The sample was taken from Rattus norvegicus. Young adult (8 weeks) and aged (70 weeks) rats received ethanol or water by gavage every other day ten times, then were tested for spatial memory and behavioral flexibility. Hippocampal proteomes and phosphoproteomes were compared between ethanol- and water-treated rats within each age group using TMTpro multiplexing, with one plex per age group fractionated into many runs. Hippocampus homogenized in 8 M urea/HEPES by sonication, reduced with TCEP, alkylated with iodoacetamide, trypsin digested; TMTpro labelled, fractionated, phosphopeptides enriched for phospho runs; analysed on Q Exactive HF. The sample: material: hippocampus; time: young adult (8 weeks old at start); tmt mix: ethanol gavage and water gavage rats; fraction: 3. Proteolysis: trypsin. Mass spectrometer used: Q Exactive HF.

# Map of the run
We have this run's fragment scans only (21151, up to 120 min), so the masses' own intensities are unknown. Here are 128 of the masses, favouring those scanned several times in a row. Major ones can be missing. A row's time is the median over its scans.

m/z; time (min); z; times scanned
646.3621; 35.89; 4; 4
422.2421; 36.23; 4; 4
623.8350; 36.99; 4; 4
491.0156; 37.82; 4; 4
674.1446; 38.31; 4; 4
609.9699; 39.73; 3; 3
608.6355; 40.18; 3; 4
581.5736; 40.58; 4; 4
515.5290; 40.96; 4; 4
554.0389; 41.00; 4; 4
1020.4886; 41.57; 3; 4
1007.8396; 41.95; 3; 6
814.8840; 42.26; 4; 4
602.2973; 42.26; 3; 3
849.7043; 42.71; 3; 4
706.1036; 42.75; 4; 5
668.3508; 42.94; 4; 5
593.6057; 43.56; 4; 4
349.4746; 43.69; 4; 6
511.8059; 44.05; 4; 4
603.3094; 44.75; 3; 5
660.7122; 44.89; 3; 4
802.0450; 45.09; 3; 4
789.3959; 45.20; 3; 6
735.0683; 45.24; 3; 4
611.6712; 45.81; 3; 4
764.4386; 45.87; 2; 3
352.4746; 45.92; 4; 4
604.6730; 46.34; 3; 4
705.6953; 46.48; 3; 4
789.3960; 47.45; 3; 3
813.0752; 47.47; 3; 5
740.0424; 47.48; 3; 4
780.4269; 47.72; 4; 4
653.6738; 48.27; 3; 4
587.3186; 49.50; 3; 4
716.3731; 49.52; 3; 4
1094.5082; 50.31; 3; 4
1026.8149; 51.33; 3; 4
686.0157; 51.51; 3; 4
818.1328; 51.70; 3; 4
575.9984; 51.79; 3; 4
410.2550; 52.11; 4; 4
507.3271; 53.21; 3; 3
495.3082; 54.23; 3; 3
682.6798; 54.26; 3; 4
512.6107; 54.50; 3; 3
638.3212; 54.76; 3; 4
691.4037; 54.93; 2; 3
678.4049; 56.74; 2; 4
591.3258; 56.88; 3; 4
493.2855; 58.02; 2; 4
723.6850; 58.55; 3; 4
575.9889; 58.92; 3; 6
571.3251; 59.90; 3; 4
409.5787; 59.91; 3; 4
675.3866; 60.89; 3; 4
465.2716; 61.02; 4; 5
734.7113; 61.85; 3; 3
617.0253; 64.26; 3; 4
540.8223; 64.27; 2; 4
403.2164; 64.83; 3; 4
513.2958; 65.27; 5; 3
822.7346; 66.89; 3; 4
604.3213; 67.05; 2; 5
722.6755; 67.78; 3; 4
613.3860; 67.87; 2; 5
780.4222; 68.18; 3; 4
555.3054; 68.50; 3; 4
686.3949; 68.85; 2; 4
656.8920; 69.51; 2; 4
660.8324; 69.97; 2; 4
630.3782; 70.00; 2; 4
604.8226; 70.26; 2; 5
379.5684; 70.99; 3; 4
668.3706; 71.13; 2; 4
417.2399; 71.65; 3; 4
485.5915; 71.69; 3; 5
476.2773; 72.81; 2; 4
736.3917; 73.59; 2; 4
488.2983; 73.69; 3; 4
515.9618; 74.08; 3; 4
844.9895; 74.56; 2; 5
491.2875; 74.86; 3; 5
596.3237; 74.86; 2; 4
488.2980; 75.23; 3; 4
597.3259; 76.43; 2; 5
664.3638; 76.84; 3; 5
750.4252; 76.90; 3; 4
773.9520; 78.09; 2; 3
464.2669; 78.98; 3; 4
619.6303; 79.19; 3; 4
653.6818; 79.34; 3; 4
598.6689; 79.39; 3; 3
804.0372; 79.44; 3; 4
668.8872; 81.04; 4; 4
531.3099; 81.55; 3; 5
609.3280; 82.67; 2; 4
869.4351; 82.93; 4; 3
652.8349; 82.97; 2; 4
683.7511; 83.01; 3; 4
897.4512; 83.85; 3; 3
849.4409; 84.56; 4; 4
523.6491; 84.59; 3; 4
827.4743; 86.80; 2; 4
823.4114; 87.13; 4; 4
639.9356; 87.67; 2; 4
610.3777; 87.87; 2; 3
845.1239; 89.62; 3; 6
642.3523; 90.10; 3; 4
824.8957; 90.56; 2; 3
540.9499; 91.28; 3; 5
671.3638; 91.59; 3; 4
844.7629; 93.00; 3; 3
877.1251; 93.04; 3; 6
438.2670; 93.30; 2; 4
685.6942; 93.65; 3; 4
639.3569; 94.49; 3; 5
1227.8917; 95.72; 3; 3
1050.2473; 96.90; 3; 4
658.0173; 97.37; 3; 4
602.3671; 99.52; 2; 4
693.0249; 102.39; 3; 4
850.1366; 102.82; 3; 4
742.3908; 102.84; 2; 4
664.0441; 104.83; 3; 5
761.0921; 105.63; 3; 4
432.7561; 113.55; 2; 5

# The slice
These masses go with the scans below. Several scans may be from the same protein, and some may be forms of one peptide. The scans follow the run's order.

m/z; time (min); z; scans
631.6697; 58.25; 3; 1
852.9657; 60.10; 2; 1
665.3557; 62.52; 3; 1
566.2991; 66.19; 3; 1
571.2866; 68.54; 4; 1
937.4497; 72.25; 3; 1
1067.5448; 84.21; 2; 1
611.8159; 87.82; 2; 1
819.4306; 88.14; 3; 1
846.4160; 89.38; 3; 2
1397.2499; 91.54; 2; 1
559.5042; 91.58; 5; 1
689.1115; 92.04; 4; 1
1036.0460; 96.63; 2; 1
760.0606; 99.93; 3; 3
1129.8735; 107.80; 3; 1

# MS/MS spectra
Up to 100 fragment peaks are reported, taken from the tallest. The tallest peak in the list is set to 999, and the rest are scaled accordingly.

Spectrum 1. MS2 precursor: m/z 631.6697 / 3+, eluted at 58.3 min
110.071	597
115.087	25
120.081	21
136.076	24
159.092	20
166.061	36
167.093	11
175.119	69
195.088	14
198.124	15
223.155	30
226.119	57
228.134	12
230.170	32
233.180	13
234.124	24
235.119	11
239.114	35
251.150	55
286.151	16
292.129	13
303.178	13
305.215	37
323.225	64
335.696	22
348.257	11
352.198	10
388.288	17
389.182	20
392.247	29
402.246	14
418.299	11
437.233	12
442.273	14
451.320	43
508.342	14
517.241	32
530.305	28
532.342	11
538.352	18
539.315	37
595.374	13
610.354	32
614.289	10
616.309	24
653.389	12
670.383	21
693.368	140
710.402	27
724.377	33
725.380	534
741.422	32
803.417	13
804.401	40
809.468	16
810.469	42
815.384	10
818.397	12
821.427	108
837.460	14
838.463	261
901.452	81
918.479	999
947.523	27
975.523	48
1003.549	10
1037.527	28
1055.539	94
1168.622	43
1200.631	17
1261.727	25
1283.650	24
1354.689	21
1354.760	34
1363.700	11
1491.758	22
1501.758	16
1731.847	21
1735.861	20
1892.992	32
Candidate sequences:
  [TMTpro]-SFADLHPQYQVQR (very strong)
Peak assignments:
y1 175.119
y2 303.178
y3 402.246
y4 530.305
y5 693.368
y6 821.427
y7 918.479
y8 1055.539
y9 1168.622
y10 1283.650
y11 1354.689
y12 1501.758
b1 392.247
b2 539.315
b3 610.354
b4 725.380
b5 838.463
b6 975.523
b8 1200.631
b9 1363.700
b10 1491.758
y2-NH3 286.151
y6-NH3 804.401
y7-NH3 901.452
a5 810.469
a6 947.523
parent 1892.992
PQ-CO internal 198.124
LH-CO internal 223.155
PQ internal 226.119
QV internal 228.134
HP internal 235.119
LH internal 251.150
QY internal 292.129
PQY internal 389.182
PQYQ internal 517.241
PQYQV internal 616.309
Imm-H 110.071
Imm-F 120.081
Imm-Y 136.076
whole tag 305.215

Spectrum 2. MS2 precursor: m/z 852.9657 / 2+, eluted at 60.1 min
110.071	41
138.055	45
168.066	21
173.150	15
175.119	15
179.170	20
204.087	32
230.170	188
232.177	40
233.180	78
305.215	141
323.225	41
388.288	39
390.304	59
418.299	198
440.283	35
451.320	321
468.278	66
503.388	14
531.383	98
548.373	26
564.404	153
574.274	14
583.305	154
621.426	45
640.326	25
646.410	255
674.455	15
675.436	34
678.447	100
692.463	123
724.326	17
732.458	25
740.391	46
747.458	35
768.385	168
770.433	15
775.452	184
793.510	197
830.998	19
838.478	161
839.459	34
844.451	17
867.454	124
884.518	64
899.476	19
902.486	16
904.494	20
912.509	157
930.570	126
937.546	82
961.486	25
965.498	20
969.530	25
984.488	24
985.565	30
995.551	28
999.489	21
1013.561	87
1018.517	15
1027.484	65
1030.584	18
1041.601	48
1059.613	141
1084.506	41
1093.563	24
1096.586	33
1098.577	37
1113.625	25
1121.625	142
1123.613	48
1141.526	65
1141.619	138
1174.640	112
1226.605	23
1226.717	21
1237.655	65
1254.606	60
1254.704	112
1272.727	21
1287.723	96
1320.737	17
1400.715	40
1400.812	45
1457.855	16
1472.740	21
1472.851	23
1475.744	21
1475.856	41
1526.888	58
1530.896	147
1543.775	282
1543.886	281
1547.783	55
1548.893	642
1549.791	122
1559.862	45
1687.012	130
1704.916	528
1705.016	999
Candidate sequences:
  [TMTpro]-YDGQVC[Carbamidomethyl]GGLK[TMTpro] (very strong)
Peak assignments:
y1 451.320
y2 564.404
y3 621.426
y4 678.447
y5 838.478
y6 937.546
y9 1237.655
b1 468.278
b2 583.305
b3 640.326
b4 768.385
b5 867.454
b6 1027.484
b7 1084.506
b8 1141.526
b9 1254.606
a1 440.283
a4 740.391
a5 839.459
a6 999.489
parent-NH3^2 844.451
parent 1704.916
whole tag 305.215
Apparently also in the isolation window: [TMTpro]-LIDEHTQLK[TMTpro]/2 at m/z 853.01, with b2 531.383, b3 646.410, y3 692.463, b4 775.452, y4 793.510, b5 912.509, y5 930.570, b6 1013.561, y6 1059.613, b7 1141.619, y7 1174.640, b8 1254.704, y8 1287.723

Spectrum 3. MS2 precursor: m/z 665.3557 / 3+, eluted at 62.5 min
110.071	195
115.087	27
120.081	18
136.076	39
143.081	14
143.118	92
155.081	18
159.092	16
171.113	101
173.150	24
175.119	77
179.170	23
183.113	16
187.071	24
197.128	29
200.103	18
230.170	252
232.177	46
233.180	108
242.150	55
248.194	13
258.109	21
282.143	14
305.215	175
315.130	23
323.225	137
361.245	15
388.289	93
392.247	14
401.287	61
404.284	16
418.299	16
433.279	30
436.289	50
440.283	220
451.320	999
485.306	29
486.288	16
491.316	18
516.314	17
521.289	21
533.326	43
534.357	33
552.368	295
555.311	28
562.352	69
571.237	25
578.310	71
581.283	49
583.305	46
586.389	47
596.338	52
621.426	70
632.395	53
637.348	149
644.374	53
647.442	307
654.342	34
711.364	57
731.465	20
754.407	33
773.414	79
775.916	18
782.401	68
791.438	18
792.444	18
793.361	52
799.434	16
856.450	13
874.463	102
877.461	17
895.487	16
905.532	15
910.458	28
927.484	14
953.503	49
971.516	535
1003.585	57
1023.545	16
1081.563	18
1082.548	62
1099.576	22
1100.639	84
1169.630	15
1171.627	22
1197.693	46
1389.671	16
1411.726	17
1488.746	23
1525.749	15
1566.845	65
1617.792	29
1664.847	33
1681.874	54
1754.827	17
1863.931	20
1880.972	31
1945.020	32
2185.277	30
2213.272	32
Candidate sequences:
  [TMTpro]-IGAADYQPTEQDILR (very strong)
Peak assignments:
y1 175.119
y3 401.287
y4 516.314
y5 644.374
y6 773.414
y7 874.463
y8 971.516
y9 1099.576
b1 418.299
b6 895.487
b7 1023.545
y7-H2O 856.450
y8-H2O 953.503
y9-H2O 1081.563
y9-NH3 1082.548
Imm-Y 136.076
whole tag 305.215

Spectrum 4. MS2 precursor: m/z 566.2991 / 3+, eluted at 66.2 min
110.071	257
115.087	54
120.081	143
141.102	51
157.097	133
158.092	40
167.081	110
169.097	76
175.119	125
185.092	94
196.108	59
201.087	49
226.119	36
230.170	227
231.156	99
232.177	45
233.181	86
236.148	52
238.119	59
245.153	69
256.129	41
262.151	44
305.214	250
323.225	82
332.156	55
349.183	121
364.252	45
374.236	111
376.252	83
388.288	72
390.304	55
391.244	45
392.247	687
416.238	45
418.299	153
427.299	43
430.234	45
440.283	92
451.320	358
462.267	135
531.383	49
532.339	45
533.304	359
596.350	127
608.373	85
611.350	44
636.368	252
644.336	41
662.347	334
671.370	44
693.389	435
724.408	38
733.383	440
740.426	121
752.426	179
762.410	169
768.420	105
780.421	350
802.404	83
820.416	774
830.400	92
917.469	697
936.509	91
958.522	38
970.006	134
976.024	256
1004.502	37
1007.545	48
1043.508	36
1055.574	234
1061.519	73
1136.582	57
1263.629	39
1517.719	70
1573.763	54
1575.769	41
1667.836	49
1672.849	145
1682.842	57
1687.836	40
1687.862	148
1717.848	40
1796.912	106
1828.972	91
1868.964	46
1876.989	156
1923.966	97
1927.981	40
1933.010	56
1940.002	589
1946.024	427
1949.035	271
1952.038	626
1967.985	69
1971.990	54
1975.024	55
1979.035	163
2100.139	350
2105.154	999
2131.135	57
Candidate sequences:
  [TMTpro]-SPFGSPSAEALSSR (very strong)
Peak assignments:
y1 175.119
y2 262.151
y3 349.183
y4 462.267
y5 533.304
y6 662.347
y7 733.383
y8 820.416
y9 917.469
y10 1004.502
y11 1061.519
b1 392.247
b3 636.368
b4 693.389
b5 780.421
y1-NH3 158.092
y3-NH3 332.156
y6-H2O 644.336
y8-H2O 802.404
y11-H2O 1043.508
b5-H2O 762.410
a1 364.252
a3 608.373
a5 752.426
PSA-H2O internal 238.119
PSA internal 256.129
Imm-F 120.081
whole tag 305.214

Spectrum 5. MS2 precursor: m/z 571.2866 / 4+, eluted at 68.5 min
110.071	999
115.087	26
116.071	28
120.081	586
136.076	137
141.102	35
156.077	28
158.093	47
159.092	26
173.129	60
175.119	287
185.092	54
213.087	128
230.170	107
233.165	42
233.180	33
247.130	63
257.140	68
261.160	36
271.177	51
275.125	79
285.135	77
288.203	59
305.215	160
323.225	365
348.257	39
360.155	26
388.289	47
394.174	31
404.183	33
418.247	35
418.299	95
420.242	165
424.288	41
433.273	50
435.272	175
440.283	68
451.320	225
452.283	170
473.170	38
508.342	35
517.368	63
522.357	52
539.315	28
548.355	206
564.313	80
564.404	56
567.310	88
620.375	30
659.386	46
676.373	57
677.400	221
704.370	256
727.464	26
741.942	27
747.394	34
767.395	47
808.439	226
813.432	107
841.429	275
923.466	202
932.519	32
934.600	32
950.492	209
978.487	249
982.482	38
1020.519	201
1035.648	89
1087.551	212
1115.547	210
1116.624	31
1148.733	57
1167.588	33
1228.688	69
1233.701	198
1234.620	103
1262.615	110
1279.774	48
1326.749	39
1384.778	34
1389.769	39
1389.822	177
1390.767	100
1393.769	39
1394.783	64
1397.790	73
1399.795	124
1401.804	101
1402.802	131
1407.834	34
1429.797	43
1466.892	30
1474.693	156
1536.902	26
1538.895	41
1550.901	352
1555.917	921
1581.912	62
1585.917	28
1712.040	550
Candidate sequences:
  [TMTpro]-DFHHHHFPDMEIFLR (very strong)
Peak assignments:
y1 175.119
y2 288.203
y3 435.272
y4 548.355
y5 677.400
y6 808.439
y7 923.466
y8 1020.519
y9 1167.588
b1 420.242
b2 567.310
b3 704.370
b4 841.429
b5 978.487
b6 1115.547
b7 1262.615
b9 1474.693
y1-NH3 158.093
y2-NH3 271.177
y3-NH3 418.247
y5-H2O 659.386
a2 539.315
a3 676.373
a4 813.432
a5 950.492
a6 1087.551
a7 1234.620
PD-CO internal 185.092
PD internal 213.087
IF-CO internal 233.165
HH-CO internal 247.130
FH-CO internal 257.140
IF internal 261.160
HH internal 275.125
FH internal 285.135
FPD internal 360.155
PDME internal 473.170
Imm-H 110.071
Imm-F 120.081
whole tag 305.215

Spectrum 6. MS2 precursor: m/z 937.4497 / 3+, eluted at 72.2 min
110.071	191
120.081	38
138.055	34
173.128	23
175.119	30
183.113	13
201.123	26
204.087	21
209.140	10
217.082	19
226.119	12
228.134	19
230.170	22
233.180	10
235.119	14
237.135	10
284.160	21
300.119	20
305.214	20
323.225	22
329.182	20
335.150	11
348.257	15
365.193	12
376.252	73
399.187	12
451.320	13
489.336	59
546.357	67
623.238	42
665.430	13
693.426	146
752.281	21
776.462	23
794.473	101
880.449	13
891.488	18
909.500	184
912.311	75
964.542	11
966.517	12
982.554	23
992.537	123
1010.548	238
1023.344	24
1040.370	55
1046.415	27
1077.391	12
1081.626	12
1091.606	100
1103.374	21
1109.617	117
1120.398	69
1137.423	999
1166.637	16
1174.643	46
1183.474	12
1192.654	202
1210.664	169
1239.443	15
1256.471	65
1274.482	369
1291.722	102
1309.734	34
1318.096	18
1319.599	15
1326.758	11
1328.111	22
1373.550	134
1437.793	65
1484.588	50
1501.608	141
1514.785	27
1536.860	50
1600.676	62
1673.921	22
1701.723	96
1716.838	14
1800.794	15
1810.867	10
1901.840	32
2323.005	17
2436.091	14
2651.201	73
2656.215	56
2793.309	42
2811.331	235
Candidate sequences:
  [TMTpro]-ALGFTDTVTVQVHPQC[Carbamidomethyl]EC[Carbamidomethyl]QC[Carbamidomethyl]R (very strong)
Peak assignments:
y1 175.119
y2 335.150
y4 623.238
y5 752.281
y6 912.311
y7 1040.370
y8 1137.423
y9 1274.482
y10 1373.550
y11 1501.608
y12 1600.676
y13 1701.723
y14 1800.794
y15 1901.840
b1 376.252
b2 489.336
b3 546.357
b4 693.426
b5 794.473
b6 909.500
b7 1010.548
b8 1109.617
b9 1210.664
b10 1309.734
b11 1437.793
b12 1536.860
b13 1673.921
y7-NH3 1023.344
y8-NH3 1120.398
y9-H2O 1256.471
y11-NH3 1484.588
b5-H2O 776.462
b6-H2O 891.488
b7-H2O 992.537
b8-H2O 1091.606
b9-H2O 1192.654
b10-H2O 1291.722
a1 348.257
a4 665.430
a7 982.554
a8 1081.626
TV-CO internal 173.128
TV-H2O internal 183.113
TV internal 201.123
VH-CO internal 209.140
TD internal 217.082
PQ internal 226.119
VQ internal 228.134
HP internal 235.119
VH internal 237.135
TVQ internal 329.182
QVH internal 365.193
Imm-H 110.071
Imm-F 120.081
whole tag 305.214

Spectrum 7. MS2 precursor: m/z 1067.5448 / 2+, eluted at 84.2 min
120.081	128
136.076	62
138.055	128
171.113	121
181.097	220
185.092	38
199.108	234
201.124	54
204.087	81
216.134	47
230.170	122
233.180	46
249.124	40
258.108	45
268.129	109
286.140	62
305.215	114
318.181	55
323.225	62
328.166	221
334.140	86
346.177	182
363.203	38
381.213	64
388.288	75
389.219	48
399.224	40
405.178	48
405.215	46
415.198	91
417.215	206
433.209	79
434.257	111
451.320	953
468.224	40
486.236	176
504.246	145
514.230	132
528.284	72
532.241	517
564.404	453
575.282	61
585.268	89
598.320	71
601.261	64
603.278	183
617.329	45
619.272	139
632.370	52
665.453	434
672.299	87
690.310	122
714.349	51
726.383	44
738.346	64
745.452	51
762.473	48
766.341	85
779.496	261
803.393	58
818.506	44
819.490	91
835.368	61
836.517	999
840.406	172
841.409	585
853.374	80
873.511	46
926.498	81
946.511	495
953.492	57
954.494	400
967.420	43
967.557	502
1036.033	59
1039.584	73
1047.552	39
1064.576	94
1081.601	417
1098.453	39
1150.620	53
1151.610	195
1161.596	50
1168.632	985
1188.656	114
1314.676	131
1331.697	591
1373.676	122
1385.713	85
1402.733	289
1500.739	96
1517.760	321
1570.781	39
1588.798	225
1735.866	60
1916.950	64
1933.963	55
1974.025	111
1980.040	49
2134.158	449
Candidate sequences:
  ISPTFADAYSNMGNTLK[TMTpro] (very strong)
Peak assignments:
y1 451.320
y2 564.404
y3 665.453
y4 779.496
y5 836.517
y6 967.557
y7 1081.601
y8 1168.632
y9 1331.697
y10 1402.733
y11 1517.760
y12 1588.798
y13 1735.866
y15 1933.963
b2 201.124
b4 399.224
b6 617.329
b8 803.393
y4-NH3 762.473
y5-H2O 818.506
y5-NH3 819.490
y7-NH3 1064.576
y8-H2O 1150.620
y8-NH3 1151.610
y9-NH3 1314.676
y10-NH3 1385.713
y11-NH3 1500.739
y12-H2O 1570.781
y15-NH3 1916.950
b4-H2O 381.213
b5-H2O 528.284
b7-H2O 714.349
PT-CO internal 171.113
PT-H2O internal 181.097
SP internal 185.092
PT internal 199.108
TF internal 249.124
ADA internal 258.108
SPT-H2O internal 268.129
SPT internal 286.140
PTF-H2O internal 328.166
FAD internal 334.140
PTF internal 346.177
FADA internal 405.178
PTFA internal 417.215
SPTF internal 433.209
PTFAD internal 532.241
PTFADA internal 603.278
Imm-F 120.081
Imm-Y 136.076
whole tag 305.215

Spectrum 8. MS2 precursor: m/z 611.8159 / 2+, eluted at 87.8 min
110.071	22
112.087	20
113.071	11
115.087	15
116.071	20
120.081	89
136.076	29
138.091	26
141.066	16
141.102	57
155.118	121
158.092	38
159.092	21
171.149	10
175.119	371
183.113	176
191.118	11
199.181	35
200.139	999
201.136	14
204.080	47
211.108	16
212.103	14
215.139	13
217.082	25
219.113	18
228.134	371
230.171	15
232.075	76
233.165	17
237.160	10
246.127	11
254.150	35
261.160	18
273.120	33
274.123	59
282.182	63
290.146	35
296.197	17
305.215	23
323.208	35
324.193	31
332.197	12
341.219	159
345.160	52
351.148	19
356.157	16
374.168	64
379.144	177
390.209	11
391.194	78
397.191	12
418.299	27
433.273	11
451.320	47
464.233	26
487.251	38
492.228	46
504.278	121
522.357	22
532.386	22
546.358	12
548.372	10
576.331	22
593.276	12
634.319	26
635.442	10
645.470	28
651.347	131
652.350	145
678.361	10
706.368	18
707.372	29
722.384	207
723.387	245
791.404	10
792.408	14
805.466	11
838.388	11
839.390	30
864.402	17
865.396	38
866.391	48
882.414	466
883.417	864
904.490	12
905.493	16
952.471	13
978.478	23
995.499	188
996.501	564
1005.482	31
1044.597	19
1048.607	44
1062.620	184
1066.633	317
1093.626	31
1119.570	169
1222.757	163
Candidate sequences: no peptide assigned

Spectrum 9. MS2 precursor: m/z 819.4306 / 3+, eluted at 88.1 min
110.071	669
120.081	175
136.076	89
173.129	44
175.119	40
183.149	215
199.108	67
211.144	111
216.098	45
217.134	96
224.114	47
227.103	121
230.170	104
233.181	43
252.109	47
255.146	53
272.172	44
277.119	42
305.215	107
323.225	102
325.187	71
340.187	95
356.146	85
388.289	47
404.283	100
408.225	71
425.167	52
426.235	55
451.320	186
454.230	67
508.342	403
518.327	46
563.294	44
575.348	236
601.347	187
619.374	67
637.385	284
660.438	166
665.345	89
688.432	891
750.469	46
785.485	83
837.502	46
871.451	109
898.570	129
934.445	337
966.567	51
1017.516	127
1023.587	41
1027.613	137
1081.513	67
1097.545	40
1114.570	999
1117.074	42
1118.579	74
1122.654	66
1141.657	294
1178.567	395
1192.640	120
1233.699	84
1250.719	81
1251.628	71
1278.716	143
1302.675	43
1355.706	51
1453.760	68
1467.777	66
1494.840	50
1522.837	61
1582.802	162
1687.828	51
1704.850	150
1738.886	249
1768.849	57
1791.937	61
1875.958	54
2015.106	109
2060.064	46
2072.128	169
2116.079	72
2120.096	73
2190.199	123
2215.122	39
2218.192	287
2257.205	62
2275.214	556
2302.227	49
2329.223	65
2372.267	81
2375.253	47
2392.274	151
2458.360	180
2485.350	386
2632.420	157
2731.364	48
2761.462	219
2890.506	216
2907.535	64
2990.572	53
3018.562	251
Candidate sequences:
  [TMTpro]-VNGLPIENHPFPGDVM[Oxidation]FPR (very strong)
Peak assignments:
y1 175.119
y2 272.172
y5 665.345
y8 934.445
y9 1081.513
y10 1178.567
y15 1768.849
b1 404.283
b2 518.327
b3 575.348
b4 688.432
b5 785.485
b6 898.570
b7 1027.613
b8 1141.657
b9 1278.716
b11 1522.837
b14 1791.937
y2-NH3 255.146
y5-CH4SO 601.347
y9-CH4SO 1017.516
y10-CH4SO 1114.570
y11-CH4SO 1251.628
y15-CH4SO 1704.850
a4 660.438
a9 1250.719
a11 1494.840
PIE internal 340.187
PIEN internal 454.230
Imm-H 110.071
Imm-F 120.081
whole tag 305.215

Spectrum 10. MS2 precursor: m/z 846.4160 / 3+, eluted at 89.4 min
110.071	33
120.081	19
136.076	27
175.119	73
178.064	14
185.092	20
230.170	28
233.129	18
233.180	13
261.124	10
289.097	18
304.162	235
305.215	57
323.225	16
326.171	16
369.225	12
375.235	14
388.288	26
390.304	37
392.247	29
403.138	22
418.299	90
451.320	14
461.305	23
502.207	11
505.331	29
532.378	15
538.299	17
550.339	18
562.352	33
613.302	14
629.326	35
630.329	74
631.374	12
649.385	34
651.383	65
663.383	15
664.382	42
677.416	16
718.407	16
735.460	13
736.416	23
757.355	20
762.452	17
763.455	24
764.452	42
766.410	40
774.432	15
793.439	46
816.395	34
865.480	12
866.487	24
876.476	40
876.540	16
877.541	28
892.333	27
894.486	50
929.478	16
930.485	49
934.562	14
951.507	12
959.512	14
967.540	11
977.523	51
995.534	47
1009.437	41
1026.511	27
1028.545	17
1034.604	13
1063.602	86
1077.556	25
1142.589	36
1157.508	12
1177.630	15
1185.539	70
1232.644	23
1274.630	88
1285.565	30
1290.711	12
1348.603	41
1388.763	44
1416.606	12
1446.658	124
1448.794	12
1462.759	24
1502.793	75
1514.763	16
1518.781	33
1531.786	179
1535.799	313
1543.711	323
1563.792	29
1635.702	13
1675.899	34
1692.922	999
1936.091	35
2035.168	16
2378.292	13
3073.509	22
Candidate sequences:
  [TMTpro]-SIGSSGTTPPYC[Carbamidomethyl]C[Carbamidomethyl]VDLYSLR (very strong)
Peak assignments:
y1 175.119
y3 375.235
y4 538.299
y5 651.383
y6 766.410
y7 865.480
y9 1185.539
y10 1348.603
b1 392.247
b2 505.331
b3 562.352
b4 649.385
b5 736.416
b6 793.439
b7 894.486
b8 995.534
b4-H2O 631.374
b5-H2O 718.407
b7-H2O 876.476
b8-H2O 977.523
a7 866.487
a8 967.540
Imm-Y 136.076
whole tag 305.215

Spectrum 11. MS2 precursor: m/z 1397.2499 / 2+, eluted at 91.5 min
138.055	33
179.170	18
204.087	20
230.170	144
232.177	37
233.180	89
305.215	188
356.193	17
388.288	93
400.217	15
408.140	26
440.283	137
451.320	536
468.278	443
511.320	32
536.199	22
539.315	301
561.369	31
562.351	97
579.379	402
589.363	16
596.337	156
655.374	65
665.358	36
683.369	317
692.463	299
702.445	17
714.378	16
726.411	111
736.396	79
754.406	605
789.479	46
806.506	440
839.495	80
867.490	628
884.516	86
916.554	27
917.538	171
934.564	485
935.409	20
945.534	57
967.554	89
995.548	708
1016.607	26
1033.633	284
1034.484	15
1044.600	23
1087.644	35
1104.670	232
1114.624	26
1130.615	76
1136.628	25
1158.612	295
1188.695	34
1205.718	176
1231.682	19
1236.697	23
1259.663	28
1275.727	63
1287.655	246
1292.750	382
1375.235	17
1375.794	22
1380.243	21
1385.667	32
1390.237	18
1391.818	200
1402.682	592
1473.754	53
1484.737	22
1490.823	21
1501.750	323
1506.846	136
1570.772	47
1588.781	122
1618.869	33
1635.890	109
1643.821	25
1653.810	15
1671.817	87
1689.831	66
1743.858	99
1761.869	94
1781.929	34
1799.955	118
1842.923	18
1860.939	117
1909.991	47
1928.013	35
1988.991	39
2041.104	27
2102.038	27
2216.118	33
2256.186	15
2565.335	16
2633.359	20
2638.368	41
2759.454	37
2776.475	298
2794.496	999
Candidate sequences:
  [TMTpro]-YAGSALQYEDVSTAVQNLQK[TMTpro] (very strong)
Peak assignments:
y1 451.320
y2 579.379
y3 692.463
y4 806.506
y5 934.564
y6 1033.633
y7 1104.670
y8 1205.718
y9 1292.750
y10 1391.818
y11 1506.846
y12 1635.890
b1 468.278
b2 539.315
b3 596.337
b4 683.369
b5 754.406
b6 867.490
b7 995.548
b8 1158.612
b9 1287.655
b10 1402.682
b11 1501.750
b12 1588.781
b13 1689.831
b17 2102.038
y2-H2O 561.369
y2-NH3 562.351
y4-NH3 789.479
y5-NH3 917.538
y6-NH3 1016.607
y7-NH3 1087.644
y8-NH3 1188.695
y9-NH3 1275.727
y12-NH3 1618.869
y13-NH3 1781.929
y14-NH3 1909.991
b4-H2O 665.358
b5-H2O 736.396
b10-NH3 1385.667
b12-H2O 1570.772
b13-H2O 1671.817
b15-NH3 1842.923
a1 440.283
a2 511.320
a4 655.374
a5 726.411
a6 839.495
a7 967.554
a8 1130.615
a9 1259.663
a11 1473.754
QNL internal 356.193
SALQ internal 400.217
YED internal 408.140
QYED internal 536.199
whole tag 305.215

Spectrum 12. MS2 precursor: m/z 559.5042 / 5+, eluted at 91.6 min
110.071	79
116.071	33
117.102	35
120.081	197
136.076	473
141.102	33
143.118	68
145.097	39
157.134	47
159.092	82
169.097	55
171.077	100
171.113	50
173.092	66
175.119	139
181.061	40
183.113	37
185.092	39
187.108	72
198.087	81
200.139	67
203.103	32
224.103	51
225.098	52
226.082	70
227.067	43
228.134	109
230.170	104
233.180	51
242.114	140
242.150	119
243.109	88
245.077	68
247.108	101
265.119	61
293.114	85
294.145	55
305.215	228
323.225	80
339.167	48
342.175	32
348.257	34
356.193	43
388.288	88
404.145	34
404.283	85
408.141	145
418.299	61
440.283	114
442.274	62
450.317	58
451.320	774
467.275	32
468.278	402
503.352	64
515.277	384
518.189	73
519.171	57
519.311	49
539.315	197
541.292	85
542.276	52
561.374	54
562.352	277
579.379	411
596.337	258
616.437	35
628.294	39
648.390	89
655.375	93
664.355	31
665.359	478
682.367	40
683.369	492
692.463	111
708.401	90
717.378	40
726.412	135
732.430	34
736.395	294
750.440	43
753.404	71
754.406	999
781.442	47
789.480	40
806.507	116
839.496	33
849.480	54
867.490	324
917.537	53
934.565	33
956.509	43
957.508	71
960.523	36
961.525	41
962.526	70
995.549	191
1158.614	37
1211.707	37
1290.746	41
Same neutral mass as scan 11, at another charge and at about the same time. Recurring here: scan 11's b6, b7, b8, y1, y2, y3, y4 and y5.
Candidate sequences:
  [TMTpro]-YAGSALQYEDVSTAVQNLQK[TMTpro] (very strong)
Peak assignments:
y1 451.320
y2 579.379
y3 692.463
y4 806.507
y5 934.565
b1 468.278
b2 539.315
b3 596.337
b4 683.369
b5 754.406
b6 867.490
b7 995.549
b8 1158.614
y2-NH3 562.352
y4-NH3 789.480
y5-NH3 917.537
b4-H2O 665.359
b5-H2O 736.395
b6-H2O 849.480
a1 440.283
a4 655.375
a5 726.412
a6 839.496
AV-CO internal 143.118
TA-CO internal 145.097
VS-H2O internal 169.097
AV internal 171.113
TA internal 173.092
VS internal 187.108
VQ-CO internal 200.139
ED-H2O internal 227.067
VQ internal 228.134
LQ internal 242.150
QN internal 243.109
ED internal 245.077
YE-CO internal 265.119
YE internal 293.114
VQN internal 342.175
QNL internal 356.193
YED internal 408.141
Imm-Y 136.076
whole tag 305.215

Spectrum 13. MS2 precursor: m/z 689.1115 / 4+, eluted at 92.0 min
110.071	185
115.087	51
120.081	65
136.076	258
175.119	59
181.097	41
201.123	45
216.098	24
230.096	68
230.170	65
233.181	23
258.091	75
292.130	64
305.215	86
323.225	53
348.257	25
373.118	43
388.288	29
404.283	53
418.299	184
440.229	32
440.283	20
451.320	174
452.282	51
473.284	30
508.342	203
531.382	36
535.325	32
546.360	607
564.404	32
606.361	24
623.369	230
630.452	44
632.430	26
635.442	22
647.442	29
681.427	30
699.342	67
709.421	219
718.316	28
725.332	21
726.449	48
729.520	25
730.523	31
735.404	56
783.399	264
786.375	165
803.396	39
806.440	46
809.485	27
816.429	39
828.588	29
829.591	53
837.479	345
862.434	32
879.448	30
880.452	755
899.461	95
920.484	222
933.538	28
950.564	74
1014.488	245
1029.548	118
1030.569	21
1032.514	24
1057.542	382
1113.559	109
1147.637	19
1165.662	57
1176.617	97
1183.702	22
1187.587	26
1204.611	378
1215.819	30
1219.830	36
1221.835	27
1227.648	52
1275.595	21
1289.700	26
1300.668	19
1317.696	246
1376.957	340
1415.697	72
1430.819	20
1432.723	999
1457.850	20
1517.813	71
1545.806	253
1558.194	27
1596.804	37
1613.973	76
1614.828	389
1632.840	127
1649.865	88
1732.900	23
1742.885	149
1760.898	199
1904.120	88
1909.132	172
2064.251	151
Candidate sequences:
  [TMTpro]-VMAEANHFIDLSQIPC[Carbamidomethyl]N[Deamidated]GK[TMTpro] (very strong)
Peak assignments:
y1 451.320
y2 508.342
y3 623.369
y4 783.399
y5 880.452
b1 404.283
b2 535.325
b3 606.361
b4 735.404
b5 806.440
b6 920.484
b7 1057.542
b8 1204.611
b9 1317.696
b10 1432.723
b11 1545.806
b12 1632.840
b13 1760.898
b8-NH3 1187.587
b9-NH3 1300.668
b10-NH3 1415.697
b12-H2O 1614.828
b13-H2O 1742.885
a7 1029.548
a8 1176.617
a9 1289.700
a11 1517.813
a13 1732.900
LS internal 201.123
SQ internal 216.098
PC[Carbamidomethyl]-CO internal 230.096
PC[Carbamidomethyl] internal 258.091
PC[Carbamidomethyl]N[Deamidated] internal 373.118
Imm-H 110.071
Imm-F 120.081
whole tag 305.215

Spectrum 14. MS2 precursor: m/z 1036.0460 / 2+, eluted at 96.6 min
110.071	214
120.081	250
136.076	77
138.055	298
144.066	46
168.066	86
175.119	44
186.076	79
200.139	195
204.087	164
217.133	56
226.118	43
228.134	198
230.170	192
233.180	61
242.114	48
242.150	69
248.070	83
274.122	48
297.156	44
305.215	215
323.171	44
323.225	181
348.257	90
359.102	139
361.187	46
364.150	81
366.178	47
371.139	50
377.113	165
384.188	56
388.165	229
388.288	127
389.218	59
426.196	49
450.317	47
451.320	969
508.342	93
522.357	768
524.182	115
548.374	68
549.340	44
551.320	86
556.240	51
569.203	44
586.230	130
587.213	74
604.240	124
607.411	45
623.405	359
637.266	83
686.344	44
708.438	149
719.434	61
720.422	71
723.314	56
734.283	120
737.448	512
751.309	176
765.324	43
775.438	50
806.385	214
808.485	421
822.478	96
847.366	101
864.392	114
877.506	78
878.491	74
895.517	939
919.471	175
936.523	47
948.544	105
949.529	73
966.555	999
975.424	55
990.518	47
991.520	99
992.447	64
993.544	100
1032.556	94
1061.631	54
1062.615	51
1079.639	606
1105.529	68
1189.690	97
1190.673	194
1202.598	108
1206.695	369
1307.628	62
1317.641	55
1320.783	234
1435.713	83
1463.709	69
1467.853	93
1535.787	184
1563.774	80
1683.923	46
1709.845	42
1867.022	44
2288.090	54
Candidate sequences:
  NLC[Carbamidomethyl]SEFLQLASANTAK[TMTpro] (very strong)
Peak assignments:
y1 451.320
y2 522.357
y3 623.405
y4 737.448
y5 808.485
y6 895.517
y7 966.555
y8 1079.639
y10 1320.783
y11 1467.853
y13 1683.923
b2 228.134
b3 388.165
b5 604.240
b6 751.309
b7 864.392
b8 992.447
b9 1105.529
y4-H2O 719.434
y4-NH3 720.422
y6-H2O 877.506
y6-NH3 878.491
y7-H2O 948.544
y7-NH3 949.529
y8-H2O 1061.631
y8-NH3 1062.615
y9-H2O 1189.690
y9-NH3 1190.673
b3-NH3 371.139
b5-H2O 586.230
b5-NH3 587.213
b6-NH3 734.283
b7-NH3 847.366
b8-NH3 975.424
a2 200.139
a6 723.314
LQ internal 242.150
C[Carbamidomethyl]S internal 248.070
LC[Carbamidomethyl] internal 274.122
C[Carbamidomethyl]SE-H2O internal 359.102
SEF internal 364.150
C[Carbamidomethyl]SE internal 377.113
FLQ internal 389.218
C[Carbamidomethyl]SEF internal 524.182
Imm-F 120.081
whole tag 305.215

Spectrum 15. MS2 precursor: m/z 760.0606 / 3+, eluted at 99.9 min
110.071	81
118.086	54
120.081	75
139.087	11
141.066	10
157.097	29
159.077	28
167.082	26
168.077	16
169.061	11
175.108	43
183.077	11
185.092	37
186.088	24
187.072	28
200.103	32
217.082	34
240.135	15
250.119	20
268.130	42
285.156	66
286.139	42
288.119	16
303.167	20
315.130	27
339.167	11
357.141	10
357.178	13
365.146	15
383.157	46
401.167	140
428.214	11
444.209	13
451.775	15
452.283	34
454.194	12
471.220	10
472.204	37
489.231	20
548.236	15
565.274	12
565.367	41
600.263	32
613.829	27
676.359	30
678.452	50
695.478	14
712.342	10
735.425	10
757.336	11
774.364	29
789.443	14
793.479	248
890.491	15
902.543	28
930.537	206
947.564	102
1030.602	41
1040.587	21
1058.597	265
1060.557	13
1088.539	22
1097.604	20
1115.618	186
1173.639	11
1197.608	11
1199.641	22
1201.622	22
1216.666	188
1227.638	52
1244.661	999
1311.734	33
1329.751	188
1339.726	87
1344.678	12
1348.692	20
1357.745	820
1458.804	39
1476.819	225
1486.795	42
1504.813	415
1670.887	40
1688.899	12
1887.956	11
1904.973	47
Candidate sequences:
  [TMTpro]-FLLDHQGELFPSTDAQGV (very strong)
Peak assignments:
y1 118.086
y2 175.108
y3 303.167
y5 489.231
y8 774.364
b1 452.283
b2 565.367
b3 678.452
b4 793.479
b5 930.537
b6 1058.597
b7 1115.618
b8 1244.661
b9 1357.745
b10 1504.813
b12 1688.899
b14 1904.973
y2-H2O 157.097
y3-H2O 285.156
y3-NH3 286.139
y4-NH3 357.178
y5-H2O 471.220
y5-NH3 472.204
y8-NH3 757.336
b6-H2O 1040.587
b7-H2O 1097.604
b8-NH3 1227.638
b8-H2O^2 613.829
b9-H2O 1339.726
b10-H2O 1486.795
b12-H2O 1670.887
b14-NH3 1887.956
a5 902.543
a6 1030.602
a8 1216.666
a9 1329.751
a10 1476.819
GE-CO internal 159.077
PS-H2O internal 167.082
GE-H2O internal 169.061
PS internal 185.092
QG internal 186.088
GE internal 187.072
AQ internal 200.103
TD internal 217.082
TDA internal 288.119
QGE internal 315.130
PSTD internal 401.167
QGEL internal 428.214
PSTDAQ internal 600.263
Imm-H 110.071
Imm-F 120.081

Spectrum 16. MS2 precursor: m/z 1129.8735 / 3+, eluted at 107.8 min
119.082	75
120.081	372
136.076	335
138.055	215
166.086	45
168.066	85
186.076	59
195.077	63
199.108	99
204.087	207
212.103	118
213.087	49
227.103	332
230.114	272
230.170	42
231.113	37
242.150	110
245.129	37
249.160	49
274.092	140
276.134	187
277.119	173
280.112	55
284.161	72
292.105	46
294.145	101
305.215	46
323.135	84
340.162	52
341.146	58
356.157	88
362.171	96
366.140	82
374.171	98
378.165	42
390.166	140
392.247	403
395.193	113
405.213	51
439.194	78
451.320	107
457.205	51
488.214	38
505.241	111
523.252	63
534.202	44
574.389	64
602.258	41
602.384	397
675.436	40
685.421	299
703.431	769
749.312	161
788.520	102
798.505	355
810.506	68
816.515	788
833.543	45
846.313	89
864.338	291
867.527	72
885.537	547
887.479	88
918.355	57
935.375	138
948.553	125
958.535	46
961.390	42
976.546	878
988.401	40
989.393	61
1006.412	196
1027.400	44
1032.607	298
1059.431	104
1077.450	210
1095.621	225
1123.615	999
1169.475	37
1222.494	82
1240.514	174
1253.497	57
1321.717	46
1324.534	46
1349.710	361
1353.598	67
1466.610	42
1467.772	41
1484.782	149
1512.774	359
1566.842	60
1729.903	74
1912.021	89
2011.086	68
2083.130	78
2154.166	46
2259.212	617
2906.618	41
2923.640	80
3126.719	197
Candidate sequences:
  [TMTpro]-SPLTIC[Carbamidomethyl]FPEYPGSNTYEDAAAYIQTQF (strong)
Peak assignments:
y1 166.086
y2 294.145
y3 395.193
y4 523.252
b1 392.247
b3 602.384
b4 703.431
b5 816.515
b6 976.546
b7 1123.615
b9 1349.710
b10 1512.774
y2-H2O 276.134
y2-NH3 277.119
y3-NH3 378.165
y4-H2O 505.241
b4-H2O 685.421
b5-H2O 798.505
b6-H2O 958.535
a3 574.389
a4 675.436
a5 788.520
a6 948.553
a7 1095.621
a9 1321.717
a10 1484.782
PE-CO internal 199.108
QT-H2O internal 212.103
PE internal 227.103
QT internal 230.114
IQ internal 242.150
FP internal 245.129
PGSN internal 356.157
FPE internal 374.171
PEY internal 390.166
YIQ internal 405.213
PGSNT internal 457.205
C[Carbamidomethyl]FPE internal 534.202
Imm-F 120.081
Imm-Y 136.076
whole tag 305.215

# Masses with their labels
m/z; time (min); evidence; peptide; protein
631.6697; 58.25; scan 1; [TMTpro]-SFADLHPQYQVQR; Itgb2
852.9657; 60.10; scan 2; [TMTpro]-YDGQVC[Carbamidomethyl]GGLK[TMTpro]; Itgb2
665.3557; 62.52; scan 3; [TMTpro]-IGAADYQPTEQDILR; Gnao1
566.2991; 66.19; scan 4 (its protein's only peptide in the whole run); [TMTpro]-SPFGSPSAEALSSR; Garem1 (rests on one peptide)
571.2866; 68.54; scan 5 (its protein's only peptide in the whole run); [TMTpro]-DFHHHHFPDMEIFLR; Cpd (rests on one peptide)
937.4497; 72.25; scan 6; [TMTpro]-ALGFTDTVTVQVHPQC[Carbamidomethyl]EC[Carbamidomethyl]QC[Carbamidomethyl]R; Itgb2
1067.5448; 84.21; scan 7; ISPTFADAYSNMGNTLK[TMTpro]; Ogt
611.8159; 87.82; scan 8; unknown; -
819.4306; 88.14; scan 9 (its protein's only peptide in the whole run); [TMTpro]-VNGLPIENHPFPGDVM[Oxidation]FPR; Chl1 (rests on one peptide)
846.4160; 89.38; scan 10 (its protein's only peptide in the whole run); [TMTpro]-SIGSSGTTPPYC[Carbamidomethyl]C[Carbamidomethyl]VDLYSLR; Bcas3 (rests on one peptide)
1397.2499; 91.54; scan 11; [TMTpro]-YAGSALQYEDVSTAVQNLQK[TMTpro]; Vta1
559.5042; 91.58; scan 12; [TMTpro]-YAGSALQYEDVSTAVQNLQK[TMTpro]; Vta1
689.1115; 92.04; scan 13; [TMTpro]-VMAEANHFIDLSQIPC[Carbamidomethyl]N[Deamidated]GK[TMTpro]; Ogt
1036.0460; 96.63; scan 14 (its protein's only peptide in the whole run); NLC[Carbamidomethyl]SEFLQLASANTAK[TMTpro]; Stambp (rests on one peptide)
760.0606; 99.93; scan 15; [TMTpro]-FLLDHQGELFPSTDAQGV; Arhgap1
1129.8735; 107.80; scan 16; [TMTpro]-SPLTIC[Carbamidomethyl]FPEYPGSNTYEDAAAYIQTQF; Gnao1

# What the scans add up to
- Scans 1, 2 and 6: 3 peptides of Integrin beta (Itgb2, A0A9K3Y824). These scans cover residues 83-95, 430-450 and 544-553 of its 768 residues.
- Scans 3 and 16: 2 peptides of Guanine nucleotide-binding protein G(o) subunit alpha (Gnao1, P59215). These scans cover residues 163-177 and 282-308 of its 354 residues.
- Scans 7 and 13: 2 peptides of UDP-N-acetylglucosamine--peptide N-acetylglucosaminyltransferase 110 kDa subunit (Ogt, P56558). These scans cover residues 380-396 and 595-613 of its 1036 residues.